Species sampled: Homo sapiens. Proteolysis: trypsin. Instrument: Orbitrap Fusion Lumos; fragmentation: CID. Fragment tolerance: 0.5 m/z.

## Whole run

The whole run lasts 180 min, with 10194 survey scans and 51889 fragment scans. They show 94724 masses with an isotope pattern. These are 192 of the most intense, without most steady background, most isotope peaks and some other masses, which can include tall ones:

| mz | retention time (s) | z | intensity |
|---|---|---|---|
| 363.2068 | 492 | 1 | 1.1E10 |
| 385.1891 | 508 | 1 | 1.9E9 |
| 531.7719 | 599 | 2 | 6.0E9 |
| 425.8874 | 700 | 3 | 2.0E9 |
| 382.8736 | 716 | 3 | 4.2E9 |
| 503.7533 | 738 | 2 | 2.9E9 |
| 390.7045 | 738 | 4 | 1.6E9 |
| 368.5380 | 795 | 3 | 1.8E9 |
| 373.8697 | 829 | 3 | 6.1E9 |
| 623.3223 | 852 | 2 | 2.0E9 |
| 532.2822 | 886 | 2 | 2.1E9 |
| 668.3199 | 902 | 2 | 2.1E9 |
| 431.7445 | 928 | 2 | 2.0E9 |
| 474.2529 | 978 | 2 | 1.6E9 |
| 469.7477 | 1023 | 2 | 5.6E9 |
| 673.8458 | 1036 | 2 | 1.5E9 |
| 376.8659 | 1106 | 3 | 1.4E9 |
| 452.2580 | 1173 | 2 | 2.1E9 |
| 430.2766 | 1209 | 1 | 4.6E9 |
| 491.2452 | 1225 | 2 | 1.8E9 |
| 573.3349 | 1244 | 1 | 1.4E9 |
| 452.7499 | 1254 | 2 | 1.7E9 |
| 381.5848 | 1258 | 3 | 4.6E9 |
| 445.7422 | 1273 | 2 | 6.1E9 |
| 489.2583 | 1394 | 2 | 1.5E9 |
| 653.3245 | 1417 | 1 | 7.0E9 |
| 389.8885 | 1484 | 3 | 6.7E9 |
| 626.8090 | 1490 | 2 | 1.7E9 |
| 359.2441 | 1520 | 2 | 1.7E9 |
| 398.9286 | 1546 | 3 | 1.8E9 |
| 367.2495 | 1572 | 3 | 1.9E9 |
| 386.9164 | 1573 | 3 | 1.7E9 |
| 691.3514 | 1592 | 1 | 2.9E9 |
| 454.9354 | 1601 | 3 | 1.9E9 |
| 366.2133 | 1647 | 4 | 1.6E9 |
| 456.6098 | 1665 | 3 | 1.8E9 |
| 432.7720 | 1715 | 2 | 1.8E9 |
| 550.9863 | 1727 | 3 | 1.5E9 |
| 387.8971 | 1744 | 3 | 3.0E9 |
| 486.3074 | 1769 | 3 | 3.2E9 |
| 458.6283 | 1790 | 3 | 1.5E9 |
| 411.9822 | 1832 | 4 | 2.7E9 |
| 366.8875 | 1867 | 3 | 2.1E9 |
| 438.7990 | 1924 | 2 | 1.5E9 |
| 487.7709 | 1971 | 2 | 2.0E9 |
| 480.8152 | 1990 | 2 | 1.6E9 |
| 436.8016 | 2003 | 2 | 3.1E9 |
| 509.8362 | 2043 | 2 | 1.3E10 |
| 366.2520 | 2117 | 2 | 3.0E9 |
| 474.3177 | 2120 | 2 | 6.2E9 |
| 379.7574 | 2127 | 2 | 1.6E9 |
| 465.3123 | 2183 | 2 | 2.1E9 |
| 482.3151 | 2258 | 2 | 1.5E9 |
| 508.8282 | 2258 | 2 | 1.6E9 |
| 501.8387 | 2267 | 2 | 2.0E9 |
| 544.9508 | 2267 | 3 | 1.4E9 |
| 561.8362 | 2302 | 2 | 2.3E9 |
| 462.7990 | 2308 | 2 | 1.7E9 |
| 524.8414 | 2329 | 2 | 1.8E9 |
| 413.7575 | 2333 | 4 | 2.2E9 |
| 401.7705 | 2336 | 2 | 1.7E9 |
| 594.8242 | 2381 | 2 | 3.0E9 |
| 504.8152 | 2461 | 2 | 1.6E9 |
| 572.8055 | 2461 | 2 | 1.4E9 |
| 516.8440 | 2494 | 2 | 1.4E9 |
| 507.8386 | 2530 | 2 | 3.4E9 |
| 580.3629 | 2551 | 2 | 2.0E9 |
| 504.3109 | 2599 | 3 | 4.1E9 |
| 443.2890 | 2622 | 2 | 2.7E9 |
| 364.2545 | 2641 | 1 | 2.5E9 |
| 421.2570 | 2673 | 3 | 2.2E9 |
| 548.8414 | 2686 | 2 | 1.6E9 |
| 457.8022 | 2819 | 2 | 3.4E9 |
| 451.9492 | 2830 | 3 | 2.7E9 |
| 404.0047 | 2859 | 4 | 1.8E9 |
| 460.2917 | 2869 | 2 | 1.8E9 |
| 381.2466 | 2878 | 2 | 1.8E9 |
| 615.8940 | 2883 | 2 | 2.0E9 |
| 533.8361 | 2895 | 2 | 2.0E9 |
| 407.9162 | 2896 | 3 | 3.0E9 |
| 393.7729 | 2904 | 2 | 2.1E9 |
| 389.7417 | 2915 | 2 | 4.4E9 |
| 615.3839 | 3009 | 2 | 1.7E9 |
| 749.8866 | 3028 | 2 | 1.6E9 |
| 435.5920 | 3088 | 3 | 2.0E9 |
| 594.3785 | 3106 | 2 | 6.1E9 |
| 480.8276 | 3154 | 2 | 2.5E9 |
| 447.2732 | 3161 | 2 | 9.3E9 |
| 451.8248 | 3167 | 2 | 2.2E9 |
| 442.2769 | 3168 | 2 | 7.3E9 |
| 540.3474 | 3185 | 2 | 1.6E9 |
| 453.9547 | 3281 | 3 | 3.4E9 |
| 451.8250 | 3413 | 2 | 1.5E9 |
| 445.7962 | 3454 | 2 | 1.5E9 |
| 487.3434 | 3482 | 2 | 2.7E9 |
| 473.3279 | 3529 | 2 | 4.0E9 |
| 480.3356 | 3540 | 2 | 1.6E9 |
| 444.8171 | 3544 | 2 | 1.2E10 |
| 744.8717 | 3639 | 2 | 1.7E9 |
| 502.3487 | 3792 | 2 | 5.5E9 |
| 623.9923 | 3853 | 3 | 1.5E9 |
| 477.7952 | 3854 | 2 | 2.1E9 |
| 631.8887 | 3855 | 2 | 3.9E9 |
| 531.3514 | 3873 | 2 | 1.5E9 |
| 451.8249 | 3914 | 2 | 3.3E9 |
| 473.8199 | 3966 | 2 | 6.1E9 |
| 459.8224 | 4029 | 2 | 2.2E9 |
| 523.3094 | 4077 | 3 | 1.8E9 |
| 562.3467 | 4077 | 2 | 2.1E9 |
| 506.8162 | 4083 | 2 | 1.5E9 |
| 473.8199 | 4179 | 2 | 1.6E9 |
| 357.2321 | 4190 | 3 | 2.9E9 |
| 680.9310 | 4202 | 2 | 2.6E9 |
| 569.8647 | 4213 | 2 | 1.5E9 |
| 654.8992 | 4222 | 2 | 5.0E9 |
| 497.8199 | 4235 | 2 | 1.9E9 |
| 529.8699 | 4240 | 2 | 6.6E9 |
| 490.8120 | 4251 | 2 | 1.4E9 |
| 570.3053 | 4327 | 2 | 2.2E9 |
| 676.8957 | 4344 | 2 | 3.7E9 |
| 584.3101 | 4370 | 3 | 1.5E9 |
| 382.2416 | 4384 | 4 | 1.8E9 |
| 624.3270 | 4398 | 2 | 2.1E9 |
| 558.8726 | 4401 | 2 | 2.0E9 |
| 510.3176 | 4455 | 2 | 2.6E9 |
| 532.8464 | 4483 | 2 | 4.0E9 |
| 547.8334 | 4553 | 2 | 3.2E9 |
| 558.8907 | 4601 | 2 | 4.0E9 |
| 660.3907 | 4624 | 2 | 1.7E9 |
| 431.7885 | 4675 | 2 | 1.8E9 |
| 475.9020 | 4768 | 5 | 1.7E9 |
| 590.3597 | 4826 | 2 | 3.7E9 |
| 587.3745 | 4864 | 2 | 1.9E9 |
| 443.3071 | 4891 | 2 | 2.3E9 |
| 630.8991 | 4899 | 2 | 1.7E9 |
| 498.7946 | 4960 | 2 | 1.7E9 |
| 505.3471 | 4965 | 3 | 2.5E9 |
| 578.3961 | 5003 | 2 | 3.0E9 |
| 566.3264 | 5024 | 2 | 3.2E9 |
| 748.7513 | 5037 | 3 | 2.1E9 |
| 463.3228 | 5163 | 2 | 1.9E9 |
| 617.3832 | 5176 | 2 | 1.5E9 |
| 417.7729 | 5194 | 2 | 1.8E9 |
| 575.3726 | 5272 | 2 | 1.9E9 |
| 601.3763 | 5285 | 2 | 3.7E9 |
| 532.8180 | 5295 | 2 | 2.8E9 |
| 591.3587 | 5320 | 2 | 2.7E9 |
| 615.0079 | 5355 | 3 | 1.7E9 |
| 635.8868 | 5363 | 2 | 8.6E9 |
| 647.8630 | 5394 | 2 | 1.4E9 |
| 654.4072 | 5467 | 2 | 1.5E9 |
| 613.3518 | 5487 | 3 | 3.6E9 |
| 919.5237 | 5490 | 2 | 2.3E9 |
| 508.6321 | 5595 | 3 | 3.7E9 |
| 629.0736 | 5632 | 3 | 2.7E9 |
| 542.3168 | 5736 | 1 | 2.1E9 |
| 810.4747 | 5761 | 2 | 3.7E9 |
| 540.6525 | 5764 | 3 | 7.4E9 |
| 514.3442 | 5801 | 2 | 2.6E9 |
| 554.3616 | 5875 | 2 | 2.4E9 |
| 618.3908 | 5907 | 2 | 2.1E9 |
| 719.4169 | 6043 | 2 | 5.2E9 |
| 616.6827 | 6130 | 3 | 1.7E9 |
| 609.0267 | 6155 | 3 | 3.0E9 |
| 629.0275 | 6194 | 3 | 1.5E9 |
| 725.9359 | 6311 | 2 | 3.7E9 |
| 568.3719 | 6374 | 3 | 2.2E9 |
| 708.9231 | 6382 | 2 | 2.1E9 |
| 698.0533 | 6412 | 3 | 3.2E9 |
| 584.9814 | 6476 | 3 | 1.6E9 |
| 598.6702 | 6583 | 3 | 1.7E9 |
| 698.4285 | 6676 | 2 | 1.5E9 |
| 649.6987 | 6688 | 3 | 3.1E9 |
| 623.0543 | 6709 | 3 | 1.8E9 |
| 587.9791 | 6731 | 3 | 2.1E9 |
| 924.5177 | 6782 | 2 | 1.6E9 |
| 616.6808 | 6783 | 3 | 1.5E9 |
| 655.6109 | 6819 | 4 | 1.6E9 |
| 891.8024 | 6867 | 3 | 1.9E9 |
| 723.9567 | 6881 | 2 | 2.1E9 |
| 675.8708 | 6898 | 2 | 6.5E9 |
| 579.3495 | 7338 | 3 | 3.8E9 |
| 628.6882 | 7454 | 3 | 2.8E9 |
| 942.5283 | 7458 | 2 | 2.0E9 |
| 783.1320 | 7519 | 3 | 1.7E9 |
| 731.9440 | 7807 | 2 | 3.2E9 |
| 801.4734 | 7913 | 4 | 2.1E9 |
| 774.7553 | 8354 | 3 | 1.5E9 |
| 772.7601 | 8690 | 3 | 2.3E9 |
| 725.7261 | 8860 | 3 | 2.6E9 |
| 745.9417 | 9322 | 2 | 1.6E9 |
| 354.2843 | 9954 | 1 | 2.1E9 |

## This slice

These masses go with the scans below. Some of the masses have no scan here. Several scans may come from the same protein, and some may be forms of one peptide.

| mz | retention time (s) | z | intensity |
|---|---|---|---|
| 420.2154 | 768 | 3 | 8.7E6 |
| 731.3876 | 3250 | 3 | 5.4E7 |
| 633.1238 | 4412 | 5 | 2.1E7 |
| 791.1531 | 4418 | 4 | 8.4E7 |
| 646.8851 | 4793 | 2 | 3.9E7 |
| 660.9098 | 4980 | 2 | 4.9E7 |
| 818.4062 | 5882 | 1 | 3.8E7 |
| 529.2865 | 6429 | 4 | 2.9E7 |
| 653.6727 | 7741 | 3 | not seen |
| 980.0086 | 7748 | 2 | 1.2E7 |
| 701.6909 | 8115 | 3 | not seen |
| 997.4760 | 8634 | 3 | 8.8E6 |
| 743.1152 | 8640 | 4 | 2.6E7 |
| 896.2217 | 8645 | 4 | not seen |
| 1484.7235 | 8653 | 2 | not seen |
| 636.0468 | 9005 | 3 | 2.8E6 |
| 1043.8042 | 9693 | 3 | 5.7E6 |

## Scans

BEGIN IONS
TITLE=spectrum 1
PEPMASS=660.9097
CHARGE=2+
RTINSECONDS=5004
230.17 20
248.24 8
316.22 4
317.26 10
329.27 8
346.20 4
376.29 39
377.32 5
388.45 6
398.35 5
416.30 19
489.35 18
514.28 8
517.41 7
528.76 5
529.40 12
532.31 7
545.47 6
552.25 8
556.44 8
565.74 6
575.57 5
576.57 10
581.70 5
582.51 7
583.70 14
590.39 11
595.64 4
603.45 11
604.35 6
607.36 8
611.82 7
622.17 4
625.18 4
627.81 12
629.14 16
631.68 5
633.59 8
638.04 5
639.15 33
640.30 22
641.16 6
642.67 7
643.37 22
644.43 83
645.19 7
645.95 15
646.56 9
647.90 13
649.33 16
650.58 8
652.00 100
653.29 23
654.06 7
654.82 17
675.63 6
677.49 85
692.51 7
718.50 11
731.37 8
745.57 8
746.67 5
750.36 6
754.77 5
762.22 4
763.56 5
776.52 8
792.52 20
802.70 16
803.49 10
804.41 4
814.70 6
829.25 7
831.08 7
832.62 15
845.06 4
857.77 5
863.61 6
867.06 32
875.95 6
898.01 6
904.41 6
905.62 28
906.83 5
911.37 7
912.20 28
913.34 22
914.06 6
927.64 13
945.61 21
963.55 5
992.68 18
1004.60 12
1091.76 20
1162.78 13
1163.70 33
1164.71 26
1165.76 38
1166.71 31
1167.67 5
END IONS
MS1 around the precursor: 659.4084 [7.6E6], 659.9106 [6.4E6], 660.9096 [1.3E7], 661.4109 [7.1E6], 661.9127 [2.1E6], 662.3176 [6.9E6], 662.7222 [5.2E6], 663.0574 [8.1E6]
Sequences that fit:
1. [TMT6plex]-SVLDSTLK[TMT6plex] | very strong
From: Midasin (MDN1, Q9NU22)
Fragment matches:
m/z 317.26: b(1)
m/z 376.29: y(1)
m/z 377.32: y(1) M+1
m/z 398.35: b(2)-H2O
m/z 416.30: b(2)
m/z 489.35: y(2)
m/z 529.40: b(3)
m/z 590.39: y(3)
m/z 644.43: b(4)
m/z 652.00: parent-H2O 2+
m/z 677.49: y(4)
m/z 731.37: b(5)
m/z 792.52: y(5)
m/z 832.62: b(6)
m/z 905.62: y(6)
m/z 927.64: b(7)-H2O
m/z 945.61: b(7)
m/z 1004.60: y(7)

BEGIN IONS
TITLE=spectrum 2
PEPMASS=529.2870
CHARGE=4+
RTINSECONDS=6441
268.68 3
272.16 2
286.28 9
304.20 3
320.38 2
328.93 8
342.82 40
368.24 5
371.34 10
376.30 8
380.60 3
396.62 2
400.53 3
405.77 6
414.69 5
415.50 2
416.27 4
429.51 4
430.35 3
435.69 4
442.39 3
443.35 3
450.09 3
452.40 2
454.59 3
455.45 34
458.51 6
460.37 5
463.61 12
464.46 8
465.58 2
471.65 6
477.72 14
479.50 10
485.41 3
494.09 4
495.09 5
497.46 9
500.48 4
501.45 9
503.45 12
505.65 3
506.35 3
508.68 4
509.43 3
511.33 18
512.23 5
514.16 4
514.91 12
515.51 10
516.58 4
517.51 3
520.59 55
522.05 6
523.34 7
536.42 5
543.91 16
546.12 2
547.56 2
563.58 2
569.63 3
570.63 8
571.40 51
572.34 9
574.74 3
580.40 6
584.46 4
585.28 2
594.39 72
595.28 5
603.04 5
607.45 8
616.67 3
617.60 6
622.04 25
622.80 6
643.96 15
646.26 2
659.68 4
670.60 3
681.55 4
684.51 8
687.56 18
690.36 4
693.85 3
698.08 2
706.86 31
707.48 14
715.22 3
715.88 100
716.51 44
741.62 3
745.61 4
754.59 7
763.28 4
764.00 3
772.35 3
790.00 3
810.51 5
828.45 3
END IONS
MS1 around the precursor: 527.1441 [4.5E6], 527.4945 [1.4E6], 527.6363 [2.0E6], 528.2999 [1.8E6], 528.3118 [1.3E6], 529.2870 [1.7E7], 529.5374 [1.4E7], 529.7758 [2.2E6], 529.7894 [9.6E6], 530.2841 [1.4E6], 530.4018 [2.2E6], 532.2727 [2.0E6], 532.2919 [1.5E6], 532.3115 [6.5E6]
Sequences that fit: no peptide assigned

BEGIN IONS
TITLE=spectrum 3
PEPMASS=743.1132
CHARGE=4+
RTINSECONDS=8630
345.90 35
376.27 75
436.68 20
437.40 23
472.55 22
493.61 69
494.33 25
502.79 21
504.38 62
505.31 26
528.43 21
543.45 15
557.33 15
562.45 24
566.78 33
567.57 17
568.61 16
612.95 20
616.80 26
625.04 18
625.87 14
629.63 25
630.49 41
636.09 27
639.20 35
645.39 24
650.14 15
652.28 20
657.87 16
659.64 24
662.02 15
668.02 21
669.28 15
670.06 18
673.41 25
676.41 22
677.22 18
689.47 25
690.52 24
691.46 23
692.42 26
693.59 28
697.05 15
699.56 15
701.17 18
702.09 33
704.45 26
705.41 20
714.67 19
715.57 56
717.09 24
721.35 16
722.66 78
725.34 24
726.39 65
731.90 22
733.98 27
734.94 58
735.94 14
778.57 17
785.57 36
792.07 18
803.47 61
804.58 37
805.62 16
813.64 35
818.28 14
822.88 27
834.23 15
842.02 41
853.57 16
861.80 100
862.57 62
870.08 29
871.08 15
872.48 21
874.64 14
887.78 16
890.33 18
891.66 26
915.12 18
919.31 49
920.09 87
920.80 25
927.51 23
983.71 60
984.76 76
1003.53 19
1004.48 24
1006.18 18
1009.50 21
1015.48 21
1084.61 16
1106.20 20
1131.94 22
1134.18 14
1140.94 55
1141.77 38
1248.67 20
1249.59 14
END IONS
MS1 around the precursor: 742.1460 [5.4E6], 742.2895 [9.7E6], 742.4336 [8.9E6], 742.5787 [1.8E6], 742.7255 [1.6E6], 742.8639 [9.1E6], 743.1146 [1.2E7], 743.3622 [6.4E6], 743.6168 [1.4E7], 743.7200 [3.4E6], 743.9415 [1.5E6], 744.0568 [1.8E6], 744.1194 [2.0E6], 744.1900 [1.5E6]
Sequences that fit:
1. [TMT6plex]-DYPVVSIEDPFDQDDWGAWQK[TMT6plex] via the M+1 peak | weak
2. [TMT6plex]-DYPVVSIEDPFDQ[Deamidated]DDWGAWQK[TMT6plex] | very weak
Either deamidation, or the instrument picked a heavier isotope.
From: Alpha-enolase (ENO1, P06733), if the peptide is right
Fragment matches (best match):
m/z 345.90: y(3) 2+
m/z 376.27: y(1)
m/z 504.38: y(2)
m/z 505.31: y(2) M+1
m/z 704.45: b(4)
m/z 803.47: b(5)
m/z 804.58: b(5) M+1
m/z 861.80: y(12) 2+
m/z 872.48: b(6)-H2O
m/z 919.31: y(13) 2+
m/z 983.71: y(14) 2+
m/z 1003.53: b(7)
m/z 1004.48: y(6)

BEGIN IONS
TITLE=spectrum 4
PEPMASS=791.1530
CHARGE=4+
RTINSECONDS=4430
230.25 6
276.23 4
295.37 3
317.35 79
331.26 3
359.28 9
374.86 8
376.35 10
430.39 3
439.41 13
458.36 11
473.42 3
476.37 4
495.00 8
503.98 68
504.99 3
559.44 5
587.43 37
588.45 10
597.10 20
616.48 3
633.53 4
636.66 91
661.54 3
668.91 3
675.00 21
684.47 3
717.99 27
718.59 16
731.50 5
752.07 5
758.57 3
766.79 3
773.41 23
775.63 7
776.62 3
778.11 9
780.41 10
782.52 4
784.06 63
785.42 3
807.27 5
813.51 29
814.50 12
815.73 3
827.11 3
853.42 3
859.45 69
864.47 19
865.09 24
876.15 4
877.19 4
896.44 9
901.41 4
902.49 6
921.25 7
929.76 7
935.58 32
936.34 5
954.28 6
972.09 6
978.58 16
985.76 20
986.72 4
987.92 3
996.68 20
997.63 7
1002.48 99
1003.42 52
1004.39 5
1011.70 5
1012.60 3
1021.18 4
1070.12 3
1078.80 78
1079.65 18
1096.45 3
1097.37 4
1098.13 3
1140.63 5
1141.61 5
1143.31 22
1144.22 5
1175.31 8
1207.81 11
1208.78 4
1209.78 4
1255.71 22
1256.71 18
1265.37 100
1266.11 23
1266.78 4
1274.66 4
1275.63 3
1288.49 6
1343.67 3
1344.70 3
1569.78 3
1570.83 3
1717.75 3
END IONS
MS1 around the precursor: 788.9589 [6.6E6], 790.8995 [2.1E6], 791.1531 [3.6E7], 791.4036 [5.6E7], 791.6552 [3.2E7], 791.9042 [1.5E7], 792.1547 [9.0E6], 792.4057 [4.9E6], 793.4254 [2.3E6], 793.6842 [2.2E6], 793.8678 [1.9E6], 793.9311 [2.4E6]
Sequences that fit:
1. [TMT6plex]-EVEPEPTEDK[TMT6plex]DLEADEEDTRK[TMT6plex] | very strong
From: Eukaryotic translation initiation factor 2 subunit 2 (EIF2S2, P20042)
Fragment matches:
m/z 317.35: y(3) 2+
m/z 331.26: a(1)
m/z 359.28: b(1)
m/z 374.86: y(4) 2+
m/z 376.35: y(1)
m/z 430.39: a(2)
m/z 439.41: y(5) 2+
m/z 458.36: b(2)
m/z 503.98: y(6) 2+
m/z 559.44: a(3)
m/z 587.43: b(3)
m/z 588.45: b(3) M+1
m/z 597.10: y(8) 2+
m/z 616.48: y(3)-NH3
m/z 633.53: y(3)
m/z 636.66: y(12) 3+
m/z 661.54: y(9) 2+
m/z 675.00: y(13) 3+
m/z 684.47: b(4)
m/z 717.99: y(10) 2+ or y(14) 3+
m/z 731.50: y(4)-NH3
m/z 775.63: y(11) 2+
m/z 784.06: y(16) 3+
m/z 807.27: b(10) 2+
m/z 813.51: b(5)
m/z 814.50: b(5) M+1
m/z 859.45: y(18) 3+
m/z 864.47: b(11) 2+
m/z 921.25: b(12) 2+
m/z 935.58: y(20) 3+
m/z 954.28: y(12) 2+
m/z 985.76: b(13) 2+
m/z 1021.18: b(14) 2+
m/z 1078.80: b(15) 2+
m/z 1140.63: b(8)
m/z 1143.31: b(16) 2+
m/z 1175.31: y(16) 2+
m/z 1207.81: b(17) 2+
m/z 1255.71: b(9)
m/z 1256.71: b(9) M+1
m/z 1265.37: b(18) 2+
m/z 1288.49: y(18) 2+

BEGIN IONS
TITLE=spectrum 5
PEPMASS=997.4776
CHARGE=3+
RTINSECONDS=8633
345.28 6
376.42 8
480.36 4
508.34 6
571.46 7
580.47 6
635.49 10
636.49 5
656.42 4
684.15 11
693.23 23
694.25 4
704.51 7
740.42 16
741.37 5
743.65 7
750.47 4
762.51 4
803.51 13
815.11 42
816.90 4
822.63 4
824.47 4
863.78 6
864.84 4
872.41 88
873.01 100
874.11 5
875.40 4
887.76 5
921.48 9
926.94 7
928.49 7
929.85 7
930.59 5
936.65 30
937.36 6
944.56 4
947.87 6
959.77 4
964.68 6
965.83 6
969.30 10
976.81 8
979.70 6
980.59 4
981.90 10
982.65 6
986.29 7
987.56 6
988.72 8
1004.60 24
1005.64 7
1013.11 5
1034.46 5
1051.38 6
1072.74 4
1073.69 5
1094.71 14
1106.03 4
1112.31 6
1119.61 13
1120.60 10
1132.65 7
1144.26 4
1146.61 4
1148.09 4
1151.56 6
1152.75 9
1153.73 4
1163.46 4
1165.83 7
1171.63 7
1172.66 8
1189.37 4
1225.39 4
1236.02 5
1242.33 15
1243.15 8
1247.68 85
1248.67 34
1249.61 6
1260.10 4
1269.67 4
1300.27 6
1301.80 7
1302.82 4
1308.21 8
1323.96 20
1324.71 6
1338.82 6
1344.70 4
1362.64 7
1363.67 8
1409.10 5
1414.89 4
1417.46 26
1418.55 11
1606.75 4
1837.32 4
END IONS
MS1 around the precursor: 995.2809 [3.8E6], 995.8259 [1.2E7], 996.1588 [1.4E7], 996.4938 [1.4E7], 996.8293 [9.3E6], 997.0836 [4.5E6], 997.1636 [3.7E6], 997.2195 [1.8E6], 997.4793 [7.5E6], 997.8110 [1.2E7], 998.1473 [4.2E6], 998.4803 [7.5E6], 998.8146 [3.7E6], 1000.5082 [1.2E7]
Sequences that fit:
1. [TMT6plex]-DYPVVSIEDPFDQDDWGAWQK[TMT6plex] plus a sodium ion in place of a proton (+21.982 Da), site not determined | strong
From: Alpha-enolase (ENO1, P06733)
Fragment matches:
m/z 345.28: b(1)
m/z 376.42: y(1)
m/z 480.36: a(2)
m/z 508.34: b(2)
m/z 693.23: y(9) 2+
m/z 704.51: b(4)
m/z 750.47: y(10) 2+
m/z 803.51: b(5)
m/z 815.11: y(11)-H2O 2+
m/z 872.41: y(12) 2+
m/z 936.65: b(14) 2+
m/z 987.56: y(6)-NH3
m/z 1004.60: y(6)
m/z 1005.64: y(6) M+1
m/z 1094.71: y(16) 2+
m/z 1119.61: y(7)
m/z 1120.60: y(7) M+1
m/z 1132.65: b(8)
m/z 1144.26: y(17) 2+
m/z 1242.33: y(19) 2+
m/z 1247.68: b(9)
m/z 1248.67: b(9) M+1
m/z 1308.21: b(20) 2+
m/z 1323.96: y(20) 2+
m/z 1344.70: b(10)
m/z 1606.75: b(12)

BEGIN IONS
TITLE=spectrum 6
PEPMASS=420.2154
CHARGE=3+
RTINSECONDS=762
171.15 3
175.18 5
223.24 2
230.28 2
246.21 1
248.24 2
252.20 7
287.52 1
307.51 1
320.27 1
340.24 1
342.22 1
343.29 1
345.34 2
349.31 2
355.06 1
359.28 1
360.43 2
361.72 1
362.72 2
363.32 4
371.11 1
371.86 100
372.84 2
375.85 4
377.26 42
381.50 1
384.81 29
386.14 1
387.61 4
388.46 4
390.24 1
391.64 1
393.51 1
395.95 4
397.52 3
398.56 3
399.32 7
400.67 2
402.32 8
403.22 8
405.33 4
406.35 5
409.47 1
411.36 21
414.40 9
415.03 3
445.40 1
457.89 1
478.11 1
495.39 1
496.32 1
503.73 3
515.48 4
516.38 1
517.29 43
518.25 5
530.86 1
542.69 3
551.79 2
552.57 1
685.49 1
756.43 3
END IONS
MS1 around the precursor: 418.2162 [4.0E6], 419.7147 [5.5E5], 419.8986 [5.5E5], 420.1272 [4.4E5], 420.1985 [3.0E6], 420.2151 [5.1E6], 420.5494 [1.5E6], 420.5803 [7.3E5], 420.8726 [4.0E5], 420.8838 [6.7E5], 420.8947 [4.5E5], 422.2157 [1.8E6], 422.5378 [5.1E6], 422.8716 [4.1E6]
Sequences that fit:
1. [TMT6plex]-DGDPAEGGRR | very strong
From: ATR-interacting protein (ATRIP, Q8WXE1)
Fragment matches:
m/z 175.18: y(1)
m/z 371.86: y(7) 2+
m/z 402.32: b(2)
m/z 414.40: parent-H2O 3+
m/z 517.29: b(3)
m/z 518.25: b(3) M+1

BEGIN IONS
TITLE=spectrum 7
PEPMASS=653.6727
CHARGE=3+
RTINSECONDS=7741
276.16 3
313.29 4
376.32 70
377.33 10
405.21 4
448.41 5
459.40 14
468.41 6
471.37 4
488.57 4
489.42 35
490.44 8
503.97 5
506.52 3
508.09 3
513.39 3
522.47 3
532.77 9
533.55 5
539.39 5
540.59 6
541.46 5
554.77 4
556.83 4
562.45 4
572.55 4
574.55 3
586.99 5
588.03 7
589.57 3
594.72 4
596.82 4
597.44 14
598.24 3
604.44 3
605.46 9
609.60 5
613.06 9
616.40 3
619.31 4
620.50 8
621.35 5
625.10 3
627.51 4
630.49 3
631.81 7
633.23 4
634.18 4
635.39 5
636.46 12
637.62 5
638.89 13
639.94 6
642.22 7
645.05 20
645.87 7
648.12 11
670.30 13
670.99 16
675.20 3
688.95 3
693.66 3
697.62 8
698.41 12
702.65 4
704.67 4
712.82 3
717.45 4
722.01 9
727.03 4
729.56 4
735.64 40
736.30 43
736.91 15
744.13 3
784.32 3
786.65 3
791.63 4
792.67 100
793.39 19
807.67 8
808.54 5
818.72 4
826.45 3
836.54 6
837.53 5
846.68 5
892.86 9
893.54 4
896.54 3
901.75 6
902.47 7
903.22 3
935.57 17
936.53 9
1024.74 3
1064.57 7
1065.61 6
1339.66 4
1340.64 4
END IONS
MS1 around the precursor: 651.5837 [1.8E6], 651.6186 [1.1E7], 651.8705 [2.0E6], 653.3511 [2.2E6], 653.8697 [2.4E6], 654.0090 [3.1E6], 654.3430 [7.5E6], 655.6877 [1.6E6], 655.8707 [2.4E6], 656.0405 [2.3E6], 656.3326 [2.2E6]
Sequences that fit:
1. [TMT6plex]-YGWVTVEC[Carbamidomethyl]DMLK[TMT6plex] | very strong
From: Zinc finger C3HC-type protein 1 (ZC3HC1, Q86WB0)
Fragment matches:
m/z 376.32: y(1)
m/z 377.33: y(1) M+1
m/z 459.40: b(6)-H2O 2+
m/z 489.42: y(2)
m/z 490.44: y(2) M+1
m/z 532.77: b(7) 2+
m/z 562.45: y(7) 2+
m/z 613.06: y(8) 2+ or b(8) 2+
m/z 620.50: y(3)
m/z 636.46: b(3)
m/z 637.62: b(3) M+1
m/z 648.12: parent-H2O 3+
m/z 670.30: b(9) 2+
m/z 735.64: y(4)
m/z 736.30: b(10) 2+
m/z 792.67: b(11) 2+
m/z 836.54: b(5)
m/z 935.57: b(6)
m/z 936.53: b(6) M+1
m/z 1064.57: b(7)
m/z 1065.61: b(7) M+1
m/z 1339.66: b(9)
m/z 1340.64: b(9) M+1

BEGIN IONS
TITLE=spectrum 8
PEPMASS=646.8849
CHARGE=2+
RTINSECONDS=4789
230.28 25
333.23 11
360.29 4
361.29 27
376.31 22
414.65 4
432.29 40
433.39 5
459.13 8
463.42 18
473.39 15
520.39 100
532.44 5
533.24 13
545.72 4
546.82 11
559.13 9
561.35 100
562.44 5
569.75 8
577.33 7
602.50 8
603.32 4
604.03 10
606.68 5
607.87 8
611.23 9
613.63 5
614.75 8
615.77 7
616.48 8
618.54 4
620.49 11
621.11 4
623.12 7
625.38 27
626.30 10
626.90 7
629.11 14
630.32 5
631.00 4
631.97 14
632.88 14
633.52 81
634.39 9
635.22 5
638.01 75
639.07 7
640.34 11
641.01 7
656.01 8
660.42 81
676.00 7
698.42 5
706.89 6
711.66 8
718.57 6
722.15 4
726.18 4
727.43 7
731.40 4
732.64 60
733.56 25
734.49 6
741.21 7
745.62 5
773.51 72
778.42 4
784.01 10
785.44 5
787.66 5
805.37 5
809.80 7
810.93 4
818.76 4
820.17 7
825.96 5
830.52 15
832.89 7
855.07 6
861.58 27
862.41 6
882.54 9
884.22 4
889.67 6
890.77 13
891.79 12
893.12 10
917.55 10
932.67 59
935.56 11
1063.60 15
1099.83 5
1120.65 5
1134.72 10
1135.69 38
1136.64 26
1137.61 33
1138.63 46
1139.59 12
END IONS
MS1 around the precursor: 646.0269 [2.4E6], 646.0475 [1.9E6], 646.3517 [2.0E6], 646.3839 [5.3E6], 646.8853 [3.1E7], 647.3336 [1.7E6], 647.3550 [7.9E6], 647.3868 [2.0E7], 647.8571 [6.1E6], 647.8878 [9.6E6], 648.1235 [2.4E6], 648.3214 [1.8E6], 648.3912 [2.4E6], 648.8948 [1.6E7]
Sequences that fit:
1. [TMT6plex]-MAEVIGSK[TMT6plex] | very strong
From: Midasin (MDN1, Q9NU22)
Fragment matches:
m/z 333.23: a(1)
m/z 361.29: b(1)
m/z 376.31: y(1)
m/z 432.29: b(2)
m/z 433.39: b(2) M+1
m/z 463.42: y(2)
m/z 520.39: y(3)
m/z 561.35: b(3)
m/z 562.44: b(3) M+1
m/z 616.48: y(4)-NH3
m/z 633.52: y(4)
m/z 634.39: y(4) M+1
m/z 638.01: parent-H2O 2+
m/z 660.42: b(4)
m/z 732.64: y(5)
m/z 733.56: y(5) M+1
m/z 773.51: b(5)
m/z 830.52: b(6)
m/z 861.58: y(6)
m/z 862.41: y(6) M+1
m/z 917.55: b(7)
m/z 932.67: y(7)

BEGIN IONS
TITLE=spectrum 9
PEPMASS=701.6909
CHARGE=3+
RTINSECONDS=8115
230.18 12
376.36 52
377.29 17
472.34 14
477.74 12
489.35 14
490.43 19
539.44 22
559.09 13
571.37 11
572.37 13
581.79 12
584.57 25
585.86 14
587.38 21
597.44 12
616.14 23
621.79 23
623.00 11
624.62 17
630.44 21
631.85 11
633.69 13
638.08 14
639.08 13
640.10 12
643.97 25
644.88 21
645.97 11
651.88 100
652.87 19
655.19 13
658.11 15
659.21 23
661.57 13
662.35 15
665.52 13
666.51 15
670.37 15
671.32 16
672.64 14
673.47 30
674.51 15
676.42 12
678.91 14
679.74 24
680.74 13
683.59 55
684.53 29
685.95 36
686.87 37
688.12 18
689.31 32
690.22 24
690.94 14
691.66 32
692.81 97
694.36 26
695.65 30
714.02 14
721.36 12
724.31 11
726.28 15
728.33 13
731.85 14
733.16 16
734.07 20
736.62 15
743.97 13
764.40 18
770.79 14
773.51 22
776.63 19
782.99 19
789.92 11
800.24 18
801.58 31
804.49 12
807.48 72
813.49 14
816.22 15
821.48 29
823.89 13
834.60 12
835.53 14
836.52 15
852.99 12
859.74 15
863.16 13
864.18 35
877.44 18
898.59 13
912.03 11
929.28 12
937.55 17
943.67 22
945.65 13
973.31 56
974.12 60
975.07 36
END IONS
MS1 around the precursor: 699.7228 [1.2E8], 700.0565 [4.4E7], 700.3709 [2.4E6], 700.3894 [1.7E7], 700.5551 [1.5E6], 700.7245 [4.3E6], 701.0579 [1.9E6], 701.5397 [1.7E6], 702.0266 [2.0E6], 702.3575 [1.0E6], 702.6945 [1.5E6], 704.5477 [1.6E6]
Sequences that fit:
1. [TMT6plex]-FIPC[Carbamidomethyl]SPFSDYVYK[TMT6plex] with a sodium ion in place of a proton (+21.982 Da) (unlocalised) | weak
From: Isoform LCRMP-4 of Dihydropyrimidinase-related protein 3 (DPYSL3, Q14195-2) (or a close relative), if the peptide is right
Fragment matches:
m/z 376.36: y(1)
m/z 490.43: b(2)
m/z 539.44: y(2)
m/z 587.38: b(3)
m/z 651.88: b(9) 2+
m/z 678.91: y(9) 2+
m/z 782.99: b(11) 2+
m/z 801.58: y(4)
m/z 807.48: y(11) 2+
m/z 864.18: y(12) 2+

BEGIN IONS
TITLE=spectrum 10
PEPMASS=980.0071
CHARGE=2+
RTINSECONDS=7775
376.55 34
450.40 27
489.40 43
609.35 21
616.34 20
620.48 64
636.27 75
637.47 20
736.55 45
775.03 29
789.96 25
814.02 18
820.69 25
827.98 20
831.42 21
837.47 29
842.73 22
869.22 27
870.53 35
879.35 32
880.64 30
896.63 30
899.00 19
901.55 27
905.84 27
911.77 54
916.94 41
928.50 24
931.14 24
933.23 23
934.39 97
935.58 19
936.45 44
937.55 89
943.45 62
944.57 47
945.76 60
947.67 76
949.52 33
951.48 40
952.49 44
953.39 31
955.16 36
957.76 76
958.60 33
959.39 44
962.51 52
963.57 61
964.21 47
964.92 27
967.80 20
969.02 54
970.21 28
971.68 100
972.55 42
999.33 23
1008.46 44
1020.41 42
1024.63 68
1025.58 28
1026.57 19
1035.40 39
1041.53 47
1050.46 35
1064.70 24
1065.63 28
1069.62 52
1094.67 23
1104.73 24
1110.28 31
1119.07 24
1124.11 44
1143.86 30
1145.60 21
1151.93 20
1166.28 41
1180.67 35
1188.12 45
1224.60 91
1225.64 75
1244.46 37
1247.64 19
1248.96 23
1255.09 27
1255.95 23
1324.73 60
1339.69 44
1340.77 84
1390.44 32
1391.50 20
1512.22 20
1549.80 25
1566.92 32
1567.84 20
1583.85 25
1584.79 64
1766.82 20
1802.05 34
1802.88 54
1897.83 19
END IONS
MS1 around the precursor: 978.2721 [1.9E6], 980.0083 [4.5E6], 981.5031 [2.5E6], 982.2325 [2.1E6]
Same neutral mass as scan 7, at another charge. The peaks in common include that scan's b(3), b(7), b(9), y(2) and y(3).
Sequences that fit:
1. [TMT6plex]-YGWVTVEC[Carbamidomethyl]DMLK[TMT6plex] | strong
From: Zinc finger C3HC-type protein 1 (ZC3HC1, Q86WB0)
Fragment matches:
m/z 450.40: b(2)
m/z 489.40: y(2)
m/z 620.48: y(3)
m/z 636.27: b(3)
m/z 637.47: b(3) M+1
m/z 775.03: y(11)-H2O 2+
m/z 1024.63: y(6)
m/z 1025.58: y(6) M+1
m/z 1064.70: b(7)
m/z 1224.60: y(8)
m/z 1225.64: y(8) M+1
m/z 1339.69: b(9)
m/z 1549.80: y(11)-NH3
m/z 1566.92: y(11)
m/z 1567.84: y(11) M+1
m/z 1583.85: b(11)

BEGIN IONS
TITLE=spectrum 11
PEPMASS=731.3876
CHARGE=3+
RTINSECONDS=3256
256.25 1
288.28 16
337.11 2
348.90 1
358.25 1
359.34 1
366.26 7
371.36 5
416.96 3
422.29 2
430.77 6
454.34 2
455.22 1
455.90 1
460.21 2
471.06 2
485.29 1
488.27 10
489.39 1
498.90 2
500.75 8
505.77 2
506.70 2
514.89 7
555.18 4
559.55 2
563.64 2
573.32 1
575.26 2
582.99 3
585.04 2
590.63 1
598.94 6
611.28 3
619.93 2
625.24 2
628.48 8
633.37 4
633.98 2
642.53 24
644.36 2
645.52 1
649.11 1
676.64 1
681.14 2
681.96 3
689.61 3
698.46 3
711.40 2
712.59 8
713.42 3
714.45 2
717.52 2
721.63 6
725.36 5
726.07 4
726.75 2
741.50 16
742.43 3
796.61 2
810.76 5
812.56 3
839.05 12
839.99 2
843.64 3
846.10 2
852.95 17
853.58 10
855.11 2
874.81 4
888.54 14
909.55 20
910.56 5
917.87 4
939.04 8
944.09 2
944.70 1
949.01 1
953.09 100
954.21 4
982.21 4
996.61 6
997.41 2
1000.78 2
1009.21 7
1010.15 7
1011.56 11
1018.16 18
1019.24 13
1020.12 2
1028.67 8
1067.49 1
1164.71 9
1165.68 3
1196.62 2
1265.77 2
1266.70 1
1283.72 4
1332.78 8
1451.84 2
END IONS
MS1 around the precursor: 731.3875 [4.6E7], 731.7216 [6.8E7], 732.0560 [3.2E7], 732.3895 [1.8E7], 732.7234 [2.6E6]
Sequences that fit:
1. [TMT6plex]-EESREPAPASPAPAGVEIR | very strong
From: Isoform LCRMP-4 of Dihydropyrimidinase-related protein 3 (DPYSL3, Q14195-2)
Fragment matches:
m/z 288.28: y(2)
m/z 366.26: b(4) 2+
m/z 371.36: y(7) 2+
m/z 430.77: b(5) 2+
m/z 488.27: b(2)
m/z 489.39: b(2) M+1
m/z 514.89: b(7) 2+
m/z 582.99: y(12) 2+
m/z 598.94: b(9) 2+
m/z 642.53: b(10) 2+
m/z 644.36: y(6)
m/z 681.96: b(11)-H2O 2+
m/z 741.50: y(7)
m/z 742.43: y(7) M+1
m/z 812.56: y(8)
m/z 839.05: b(15) 2+
m/z 852.95: y(17) 2+
m/z 888.54: b(16) 2+
m/z 909.55: y(9)
m/z 910.56: y(9) M+1
m/z 953.09: b(17) 2+
m/z 996.61: y(10)
m/z 1011.56: b(7)-NH3
m/z 1028.67: b(7)
m/z 1164.71: y(12)
m/z 1165.68: y(12) M+1
m/z 1196.62: b(9)
m/z 1283.72: b(10)
m/z 1332.78: y(14)
m/z 1451.84: b(12)

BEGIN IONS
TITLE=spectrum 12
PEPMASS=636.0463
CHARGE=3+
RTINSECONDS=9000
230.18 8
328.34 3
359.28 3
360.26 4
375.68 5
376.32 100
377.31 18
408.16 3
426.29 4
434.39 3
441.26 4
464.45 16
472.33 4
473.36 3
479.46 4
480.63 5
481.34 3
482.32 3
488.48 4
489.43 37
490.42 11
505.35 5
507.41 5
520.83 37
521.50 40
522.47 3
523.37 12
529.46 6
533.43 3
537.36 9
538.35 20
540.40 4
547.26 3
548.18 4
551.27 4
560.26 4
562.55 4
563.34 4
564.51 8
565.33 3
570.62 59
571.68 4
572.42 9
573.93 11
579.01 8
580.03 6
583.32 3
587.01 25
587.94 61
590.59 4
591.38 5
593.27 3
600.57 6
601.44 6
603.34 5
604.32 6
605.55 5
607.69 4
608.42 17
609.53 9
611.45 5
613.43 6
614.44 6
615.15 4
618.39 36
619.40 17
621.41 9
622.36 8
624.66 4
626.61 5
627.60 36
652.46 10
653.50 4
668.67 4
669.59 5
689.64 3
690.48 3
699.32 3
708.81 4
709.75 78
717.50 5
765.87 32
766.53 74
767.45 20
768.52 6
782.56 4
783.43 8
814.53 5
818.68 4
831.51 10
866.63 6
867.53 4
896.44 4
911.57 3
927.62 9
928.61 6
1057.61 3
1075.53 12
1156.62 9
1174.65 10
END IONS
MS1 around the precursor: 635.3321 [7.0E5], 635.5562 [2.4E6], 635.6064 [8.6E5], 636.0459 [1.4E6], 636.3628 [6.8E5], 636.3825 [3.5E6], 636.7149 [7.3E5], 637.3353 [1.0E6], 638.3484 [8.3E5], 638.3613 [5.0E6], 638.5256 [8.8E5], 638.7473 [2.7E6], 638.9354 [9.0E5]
Sequences that fit:
1. [TMT6plex]-EDLQVLIVDYLK[TMT6plex] | very strong
From: Midasin (MDN1, Q9NU22)
Fragment matches:
m/z 376.32: y(1)
m/z 377.31: y(1) M+1
m/z 464.45: b(6) 2+
m/z 472.33: y(2)-NH3
m/z 489.43: y(2)
m/z 520.83: b(7) 2+
m/z 570.62: b(8) 2+
m/z 627.60: b(9) 2+
m/z 652.46: y(3)
m/z 653.50: y(3) M+1
m/z 709.75: b(10) 2+
m/z 765.87: b(11) 2+
m/z 767.45: y(4)
m/z 768.52: y(4) M+1
m/z 814.53: b(5)
m/z 866.63: y(5)
m/z 927.62: b(6)
m/z 928.61: b(6) M+1

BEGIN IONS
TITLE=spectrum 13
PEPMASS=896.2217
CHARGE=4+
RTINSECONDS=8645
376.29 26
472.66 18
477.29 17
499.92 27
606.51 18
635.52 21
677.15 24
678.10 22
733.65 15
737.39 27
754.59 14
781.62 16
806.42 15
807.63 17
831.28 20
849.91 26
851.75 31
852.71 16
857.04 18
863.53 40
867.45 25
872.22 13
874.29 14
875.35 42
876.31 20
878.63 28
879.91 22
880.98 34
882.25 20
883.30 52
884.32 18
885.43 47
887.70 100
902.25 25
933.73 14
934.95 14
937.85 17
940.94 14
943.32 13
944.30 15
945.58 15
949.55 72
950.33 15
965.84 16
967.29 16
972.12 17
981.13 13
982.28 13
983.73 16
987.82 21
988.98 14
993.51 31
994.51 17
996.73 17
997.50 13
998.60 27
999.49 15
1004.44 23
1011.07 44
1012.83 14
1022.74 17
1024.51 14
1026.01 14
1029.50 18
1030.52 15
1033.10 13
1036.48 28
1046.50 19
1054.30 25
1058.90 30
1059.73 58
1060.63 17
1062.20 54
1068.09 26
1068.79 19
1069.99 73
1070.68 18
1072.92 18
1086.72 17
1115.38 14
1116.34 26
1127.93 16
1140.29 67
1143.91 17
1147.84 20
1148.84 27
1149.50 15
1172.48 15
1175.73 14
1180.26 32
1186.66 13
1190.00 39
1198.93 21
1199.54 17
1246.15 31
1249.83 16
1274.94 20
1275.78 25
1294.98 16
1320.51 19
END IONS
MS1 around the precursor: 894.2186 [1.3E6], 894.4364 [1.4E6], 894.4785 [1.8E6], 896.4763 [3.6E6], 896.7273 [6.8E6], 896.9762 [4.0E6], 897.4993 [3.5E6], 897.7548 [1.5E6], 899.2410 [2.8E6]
Sequences that fit:
1. [TMT6plex]-GLEVEQLSTTC[Carbamidomethyl]QNLQWLK[TMT6plex]EEMETK[TMT6plex] | very strong
From: Myomegalin (PDE4DIP, Q5VU43)
Fragment matches:
m/z 376.29: y(1)
m/z 477.29: y(2)
m/z 606.51: y(3)
m/z 737.39: y(4)
m/z 867.45: b(6)-H2O
m/z 885.43: b(6)
m/z 902.25: b(14) 2+
m/z 998.60: b(7)
m/z 999.49: b(7) M+1
m/z 1068.09: y(13) 2+
m/z 1186.66: b(9)
m/z 1198.93: y(15) 2+

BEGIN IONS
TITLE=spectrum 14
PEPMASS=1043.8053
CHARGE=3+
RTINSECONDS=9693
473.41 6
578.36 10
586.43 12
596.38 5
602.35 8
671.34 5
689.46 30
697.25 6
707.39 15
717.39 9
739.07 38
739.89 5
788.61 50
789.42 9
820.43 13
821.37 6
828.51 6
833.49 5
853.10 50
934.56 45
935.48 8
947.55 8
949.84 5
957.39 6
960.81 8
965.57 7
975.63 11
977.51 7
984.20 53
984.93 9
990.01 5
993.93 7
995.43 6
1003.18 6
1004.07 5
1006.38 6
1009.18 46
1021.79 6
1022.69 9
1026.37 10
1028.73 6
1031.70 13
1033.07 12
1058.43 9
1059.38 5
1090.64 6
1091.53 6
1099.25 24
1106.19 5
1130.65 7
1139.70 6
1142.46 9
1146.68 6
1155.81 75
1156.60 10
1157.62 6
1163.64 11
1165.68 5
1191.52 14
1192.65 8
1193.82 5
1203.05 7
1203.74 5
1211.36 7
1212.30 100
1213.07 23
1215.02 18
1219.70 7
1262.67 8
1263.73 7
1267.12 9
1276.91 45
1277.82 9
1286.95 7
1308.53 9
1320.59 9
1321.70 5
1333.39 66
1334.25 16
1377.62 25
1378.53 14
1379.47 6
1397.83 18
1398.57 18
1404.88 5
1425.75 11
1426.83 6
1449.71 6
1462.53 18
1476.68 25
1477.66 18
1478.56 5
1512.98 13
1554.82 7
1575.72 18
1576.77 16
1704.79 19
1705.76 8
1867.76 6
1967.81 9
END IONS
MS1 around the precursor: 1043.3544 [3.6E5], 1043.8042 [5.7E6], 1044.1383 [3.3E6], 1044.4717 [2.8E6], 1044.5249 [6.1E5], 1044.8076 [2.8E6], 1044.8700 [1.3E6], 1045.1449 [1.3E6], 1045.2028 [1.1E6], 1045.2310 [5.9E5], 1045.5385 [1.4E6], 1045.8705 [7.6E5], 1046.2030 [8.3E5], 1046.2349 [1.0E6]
Sequences that fit:
1. [TMT6plex]-ENIMDDDEGEVVEYVDDLLELEETS | strong
From: Cartilage-associated protein (CRTAP, O75718)
Fragment matches:
m/z 473.41: b(2)
m/z 578.36: y(5)
m/z 586.43: b(3)
m/z 689.46: a(4) or b(10) 2+
m/z 707.39: y(6)
m/z 717.39: b(4)
m/z 739.07: b(11) 2+
m/z 788.61: b(12) 2+
m/z 820.43: y(7)
m/z 821.37: y(7) M+1
m/z 853.10: b(13) 2+
m/z 934.56: b(14) 2+
m/z 947.55: b(6)
m/z 984.20: b(15) 2+
m/z 1099.25: b(17) 2+
m/z 1155.81: b(18) 2+
m/z 1163.64: y(10)
m/z 1191.52: b(8)
m/z 1192.65: b(8) M+1
m/z 1203.05: b(19)-H2O 2+
m/z 1212.30: b(19) 2+
m/z 1262.67: y(11)
m/z 1263.73: y(11) M+1
m/z 1276.91: b(20) 2+
m/z 1333.39: b(21) 2+
m/z 1377.62: b(10)
m/z 1378.53: b(10) M+1
m/z 1397.83: b(22) 2+
m/z 1425.75: y(12)
m/z 1426.83: y(12) M+1
m/z 1462.53: b(23) 2+
m/z 1476.68: b(11)
m/z 1477.66: b(11) M+1
m/z 1512.98: b(24) 2+
m/z 1554.82: y(13)
m/z 1575.72: b(12)
m/z 1576.77: b(12) M+1
m/z 1704.79: b(13)
m/z 1705.76: b(13) M+1
m/z 1867.76: b(14)

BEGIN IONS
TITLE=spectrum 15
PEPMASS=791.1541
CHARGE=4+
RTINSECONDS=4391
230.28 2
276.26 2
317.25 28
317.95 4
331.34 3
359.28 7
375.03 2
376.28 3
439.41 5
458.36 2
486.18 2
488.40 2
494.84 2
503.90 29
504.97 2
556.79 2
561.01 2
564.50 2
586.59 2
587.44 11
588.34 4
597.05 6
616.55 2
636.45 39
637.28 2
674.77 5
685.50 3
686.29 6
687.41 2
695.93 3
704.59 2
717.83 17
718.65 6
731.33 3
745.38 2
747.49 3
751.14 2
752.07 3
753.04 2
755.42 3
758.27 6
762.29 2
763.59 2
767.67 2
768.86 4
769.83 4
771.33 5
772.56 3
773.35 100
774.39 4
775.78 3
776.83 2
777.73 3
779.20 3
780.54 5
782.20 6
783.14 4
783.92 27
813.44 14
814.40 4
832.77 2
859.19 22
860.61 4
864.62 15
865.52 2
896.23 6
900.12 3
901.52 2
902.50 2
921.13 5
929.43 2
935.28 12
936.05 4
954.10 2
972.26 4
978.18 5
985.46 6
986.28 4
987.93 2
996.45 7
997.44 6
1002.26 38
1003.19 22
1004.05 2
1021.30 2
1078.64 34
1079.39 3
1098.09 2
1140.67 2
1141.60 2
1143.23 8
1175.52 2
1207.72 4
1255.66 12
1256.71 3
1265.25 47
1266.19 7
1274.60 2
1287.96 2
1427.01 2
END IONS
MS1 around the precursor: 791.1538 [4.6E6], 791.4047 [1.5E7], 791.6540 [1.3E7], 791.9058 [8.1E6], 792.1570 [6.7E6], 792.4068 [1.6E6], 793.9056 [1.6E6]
The same precursor as scan 4. Recurring here: scan 4's y(1), y(3) 2+, y(6) 2+, y(12) 2+, y(12) 3+, y(16) 3+, y(18) 3+ and y(20) 3+.
Sequences that fit:
1. [TMT6plex]-EVEPEPTEDK[TMT6plex]DLEADEEDTRK[TMT6plex] | very strong
From: Eukaryotic translation initiation factor 2 subunit 2 (EIF2S2, P20042)
Fragment matches:
m/z 317.25: y(3) 2+
m/z 331.34: a(1)
m/z 376.28: y(1)
m/z 458.36: b(2)
m/z 503.90: y(6) 2+
m/z 587.44: b(3)
m/z 588.34: b(3) M+1
m/z 636.45: y(12) 3+
m/z 717.83: y(10) 2+ or y(14) 3+
m/z 783.92: y(16) 3+
m/z 813.44: b(5)
m/z 814.40: b(5) M+1
m/z 859.19: y(18) 3+
m/z 864.62: b(11) 2+
m/z 921.13: b(12) 2+
m/z 935.28: y(20) 3+
m/z 954.10: y(12) 2+
m/z 1078.64: b(15) 2+
m/z 1143.23: b(16) 2+
m/z 1207.72: b(17) 2+
m/z 1255.66: b(9)
m/z 1256.71: b(9) M+1
m/z 1265.25: b(18) 2+

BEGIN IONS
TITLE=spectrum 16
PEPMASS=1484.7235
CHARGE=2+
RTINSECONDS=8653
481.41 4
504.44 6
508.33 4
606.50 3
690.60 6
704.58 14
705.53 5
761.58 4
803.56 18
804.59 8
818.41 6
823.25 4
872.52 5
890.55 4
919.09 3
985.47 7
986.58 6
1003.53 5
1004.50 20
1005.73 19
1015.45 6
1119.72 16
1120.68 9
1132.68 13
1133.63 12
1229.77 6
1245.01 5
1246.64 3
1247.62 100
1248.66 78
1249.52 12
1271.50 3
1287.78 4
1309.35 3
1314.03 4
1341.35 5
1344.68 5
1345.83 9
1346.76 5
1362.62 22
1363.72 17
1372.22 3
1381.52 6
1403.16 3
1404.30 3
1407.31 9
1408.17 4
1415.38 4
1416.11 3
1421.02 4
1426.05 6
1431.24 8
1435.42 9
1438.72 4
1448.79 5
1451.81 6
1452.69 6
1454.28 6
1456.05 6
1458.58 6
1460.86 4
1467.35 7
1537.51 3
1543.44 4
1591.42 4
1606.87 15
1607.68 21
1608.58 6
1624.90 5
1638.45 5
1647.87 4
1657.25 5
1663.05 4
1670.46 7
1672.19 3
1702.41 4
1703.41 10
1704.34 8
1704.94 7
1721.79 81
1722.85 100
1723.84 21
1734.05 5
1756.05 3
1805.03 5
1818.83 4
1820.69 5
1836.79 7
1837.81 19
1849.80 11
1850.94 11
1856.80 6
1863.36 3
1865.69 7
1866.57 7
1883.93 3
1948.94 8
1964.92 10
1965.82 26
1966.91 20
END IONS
Compared with scan 5, the neutral mass is about 21.98 Da lighter. Recurring here: that scan's b(2), b(4), b(5), b(8), b(9), b(12), y(6) and y(7).
Sequences that fit:
1. [TMT6plex]-DYPVVSIEDPFDQDDWGAWQK[TMT6plex] | very strong
From: Alpha-enolase (ENO1, P06733)
Fragment matches:
m/z 504.44: y(2)
m/z 508.33: b(2)
m/z 690.60: y(3)
m/z 704.58: b(4)
m/z 705.53: b(4) M+1
m/z 761.58: y(4)
m/z 803.56: b(5)
m/z 804.59: b(5) M+1
m/z 818.41: y(5)
m/z 872.52: b(6)-H2O
m/z 890.55: b(6)
m/z 919.09: y(13) 2+
m/z 985.47: b(7)-H2O
m/z 1003.53: b(7)
m/z 1004.50: y(6)
m/z 1119.72: y(7)
m/z 1120.68: y(7) M+1
m/z 1132.68: b(8)
m/z 1229.77: b(9)-H2O
m/z 1247.62: b(9)
m/z 1248.66: b(9) M+1
m/z 1362.62: y(9)
m/z 1363.72: y(9) M+1
m/z 1606.87: b(12)
m/z 1607.68: y(11)-NH3
m/z 1608.58: y(11)-NH3 M+1
m/z 1624.90: y(11)
m/z 1721.79: y(12)
m/z 1722.85: y(12) M+1
m/z 1818.83: y(13)-H2O
m/z 1836.79: y(13)
m/z 1849.80: b(14)
m/z 1850.94: b(14) M+1
m/z 1948.94: y(14)-NH3
m/z 1964.92: b(15)
m/z 1965.82: y(14)
m/z 1966.91: y(14) M+1

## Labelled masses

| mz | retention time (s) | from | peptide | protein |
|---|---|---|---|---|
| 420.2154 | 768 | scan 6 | [TMT6plex]-DGDPAEGGRR | ATRIP |
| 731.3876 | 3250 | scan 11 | [TMT6plex]-EESREPAPASPAPAGVEIR | DPYSL3 |
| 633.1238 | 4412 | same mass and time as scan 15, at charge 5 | [TMT6plex]-EVEPEPTEDK[TMT6plex]DLEADEEDTRK[TMT6plex] | EIF2S2 |
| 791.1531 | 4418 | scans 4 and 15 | [TMT6plex]-EVEPEPTEDK[TMT6plex]DLEADEEDTRK[TMT6plex] | EIF2S2 |
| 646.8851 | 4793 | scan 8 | [TMT6plex]-MAEVIGSK[TMT6plex] | MDN1 |
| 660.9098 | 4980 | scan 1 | [TMT6plex]-SVLDSTLK[TMT6plex] | MDN1 |
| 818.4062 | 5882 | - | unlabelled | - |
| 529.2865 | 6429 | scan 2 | unlabelled | - |
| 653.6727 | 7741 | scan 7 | [TMT6plex]-YGWVTVEC[Carbamidomethyl]DMLK[TMT6plex] | ZC3HC1 |
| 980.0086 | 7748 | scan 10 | [TMT6plex]-YGWVTVEC[Carbamidomethyl]DMLK[TMT6plex] | ZC3HC1 |
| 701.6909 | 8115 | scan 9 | [TMT6plex]-FIPC[Carbamidomethyl]SPFSDYVYK[TMT6plex] with a sodium ion in place of a proton (+21.982 Da) (unlocalised) (only a guess) | DPYSL3 (or a close relative), if the peptide is right |
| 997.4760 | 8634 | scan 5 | [TMT6plex]-DYPVVSIEDPFDQDDWGAWQK[TMT6plex] plus a sodium ion in place of a proton (+21.982 Da), site not determined | ENO1 |
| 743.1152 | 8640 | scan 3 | [TMT6plex]-DYPVVSIEDPFDQDDWGAWQK[TMT6plex] via the M+1 peak (uncertain) | ENO1, if the peptide is right |
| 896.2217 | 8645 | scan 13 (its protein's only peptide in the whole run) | [TMT6plex]-GLEVEQLSTTC[Carbamidomethyl]QNLQWLK[TMT6plex]EEMETK[TMT6plex] | PDE4DIP (rests on one peptide) |
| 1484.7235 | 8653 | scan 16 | [TMT6plex]-DYPVVSIEDPFDQDDWGAWQK[TMT6plex] | ENO1 |
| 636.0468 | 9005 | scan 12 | [TMT6plex]-EDLQVLIVDYLK[TMT6plex] | MDN1 |
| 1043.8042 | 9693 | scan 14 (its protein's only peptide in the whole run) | [TMT6plex]-ENIMDDDEGEVVEYVDDLLELEETS | CRTAP (rests on one peptide) |

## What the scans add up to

- Scans 1, 8 and 12: 3 peptides of Midasin (MDN1, Q9NU22). These scans cover residues 593-600, 914-925 and 3049-3056 of its 5596 residues.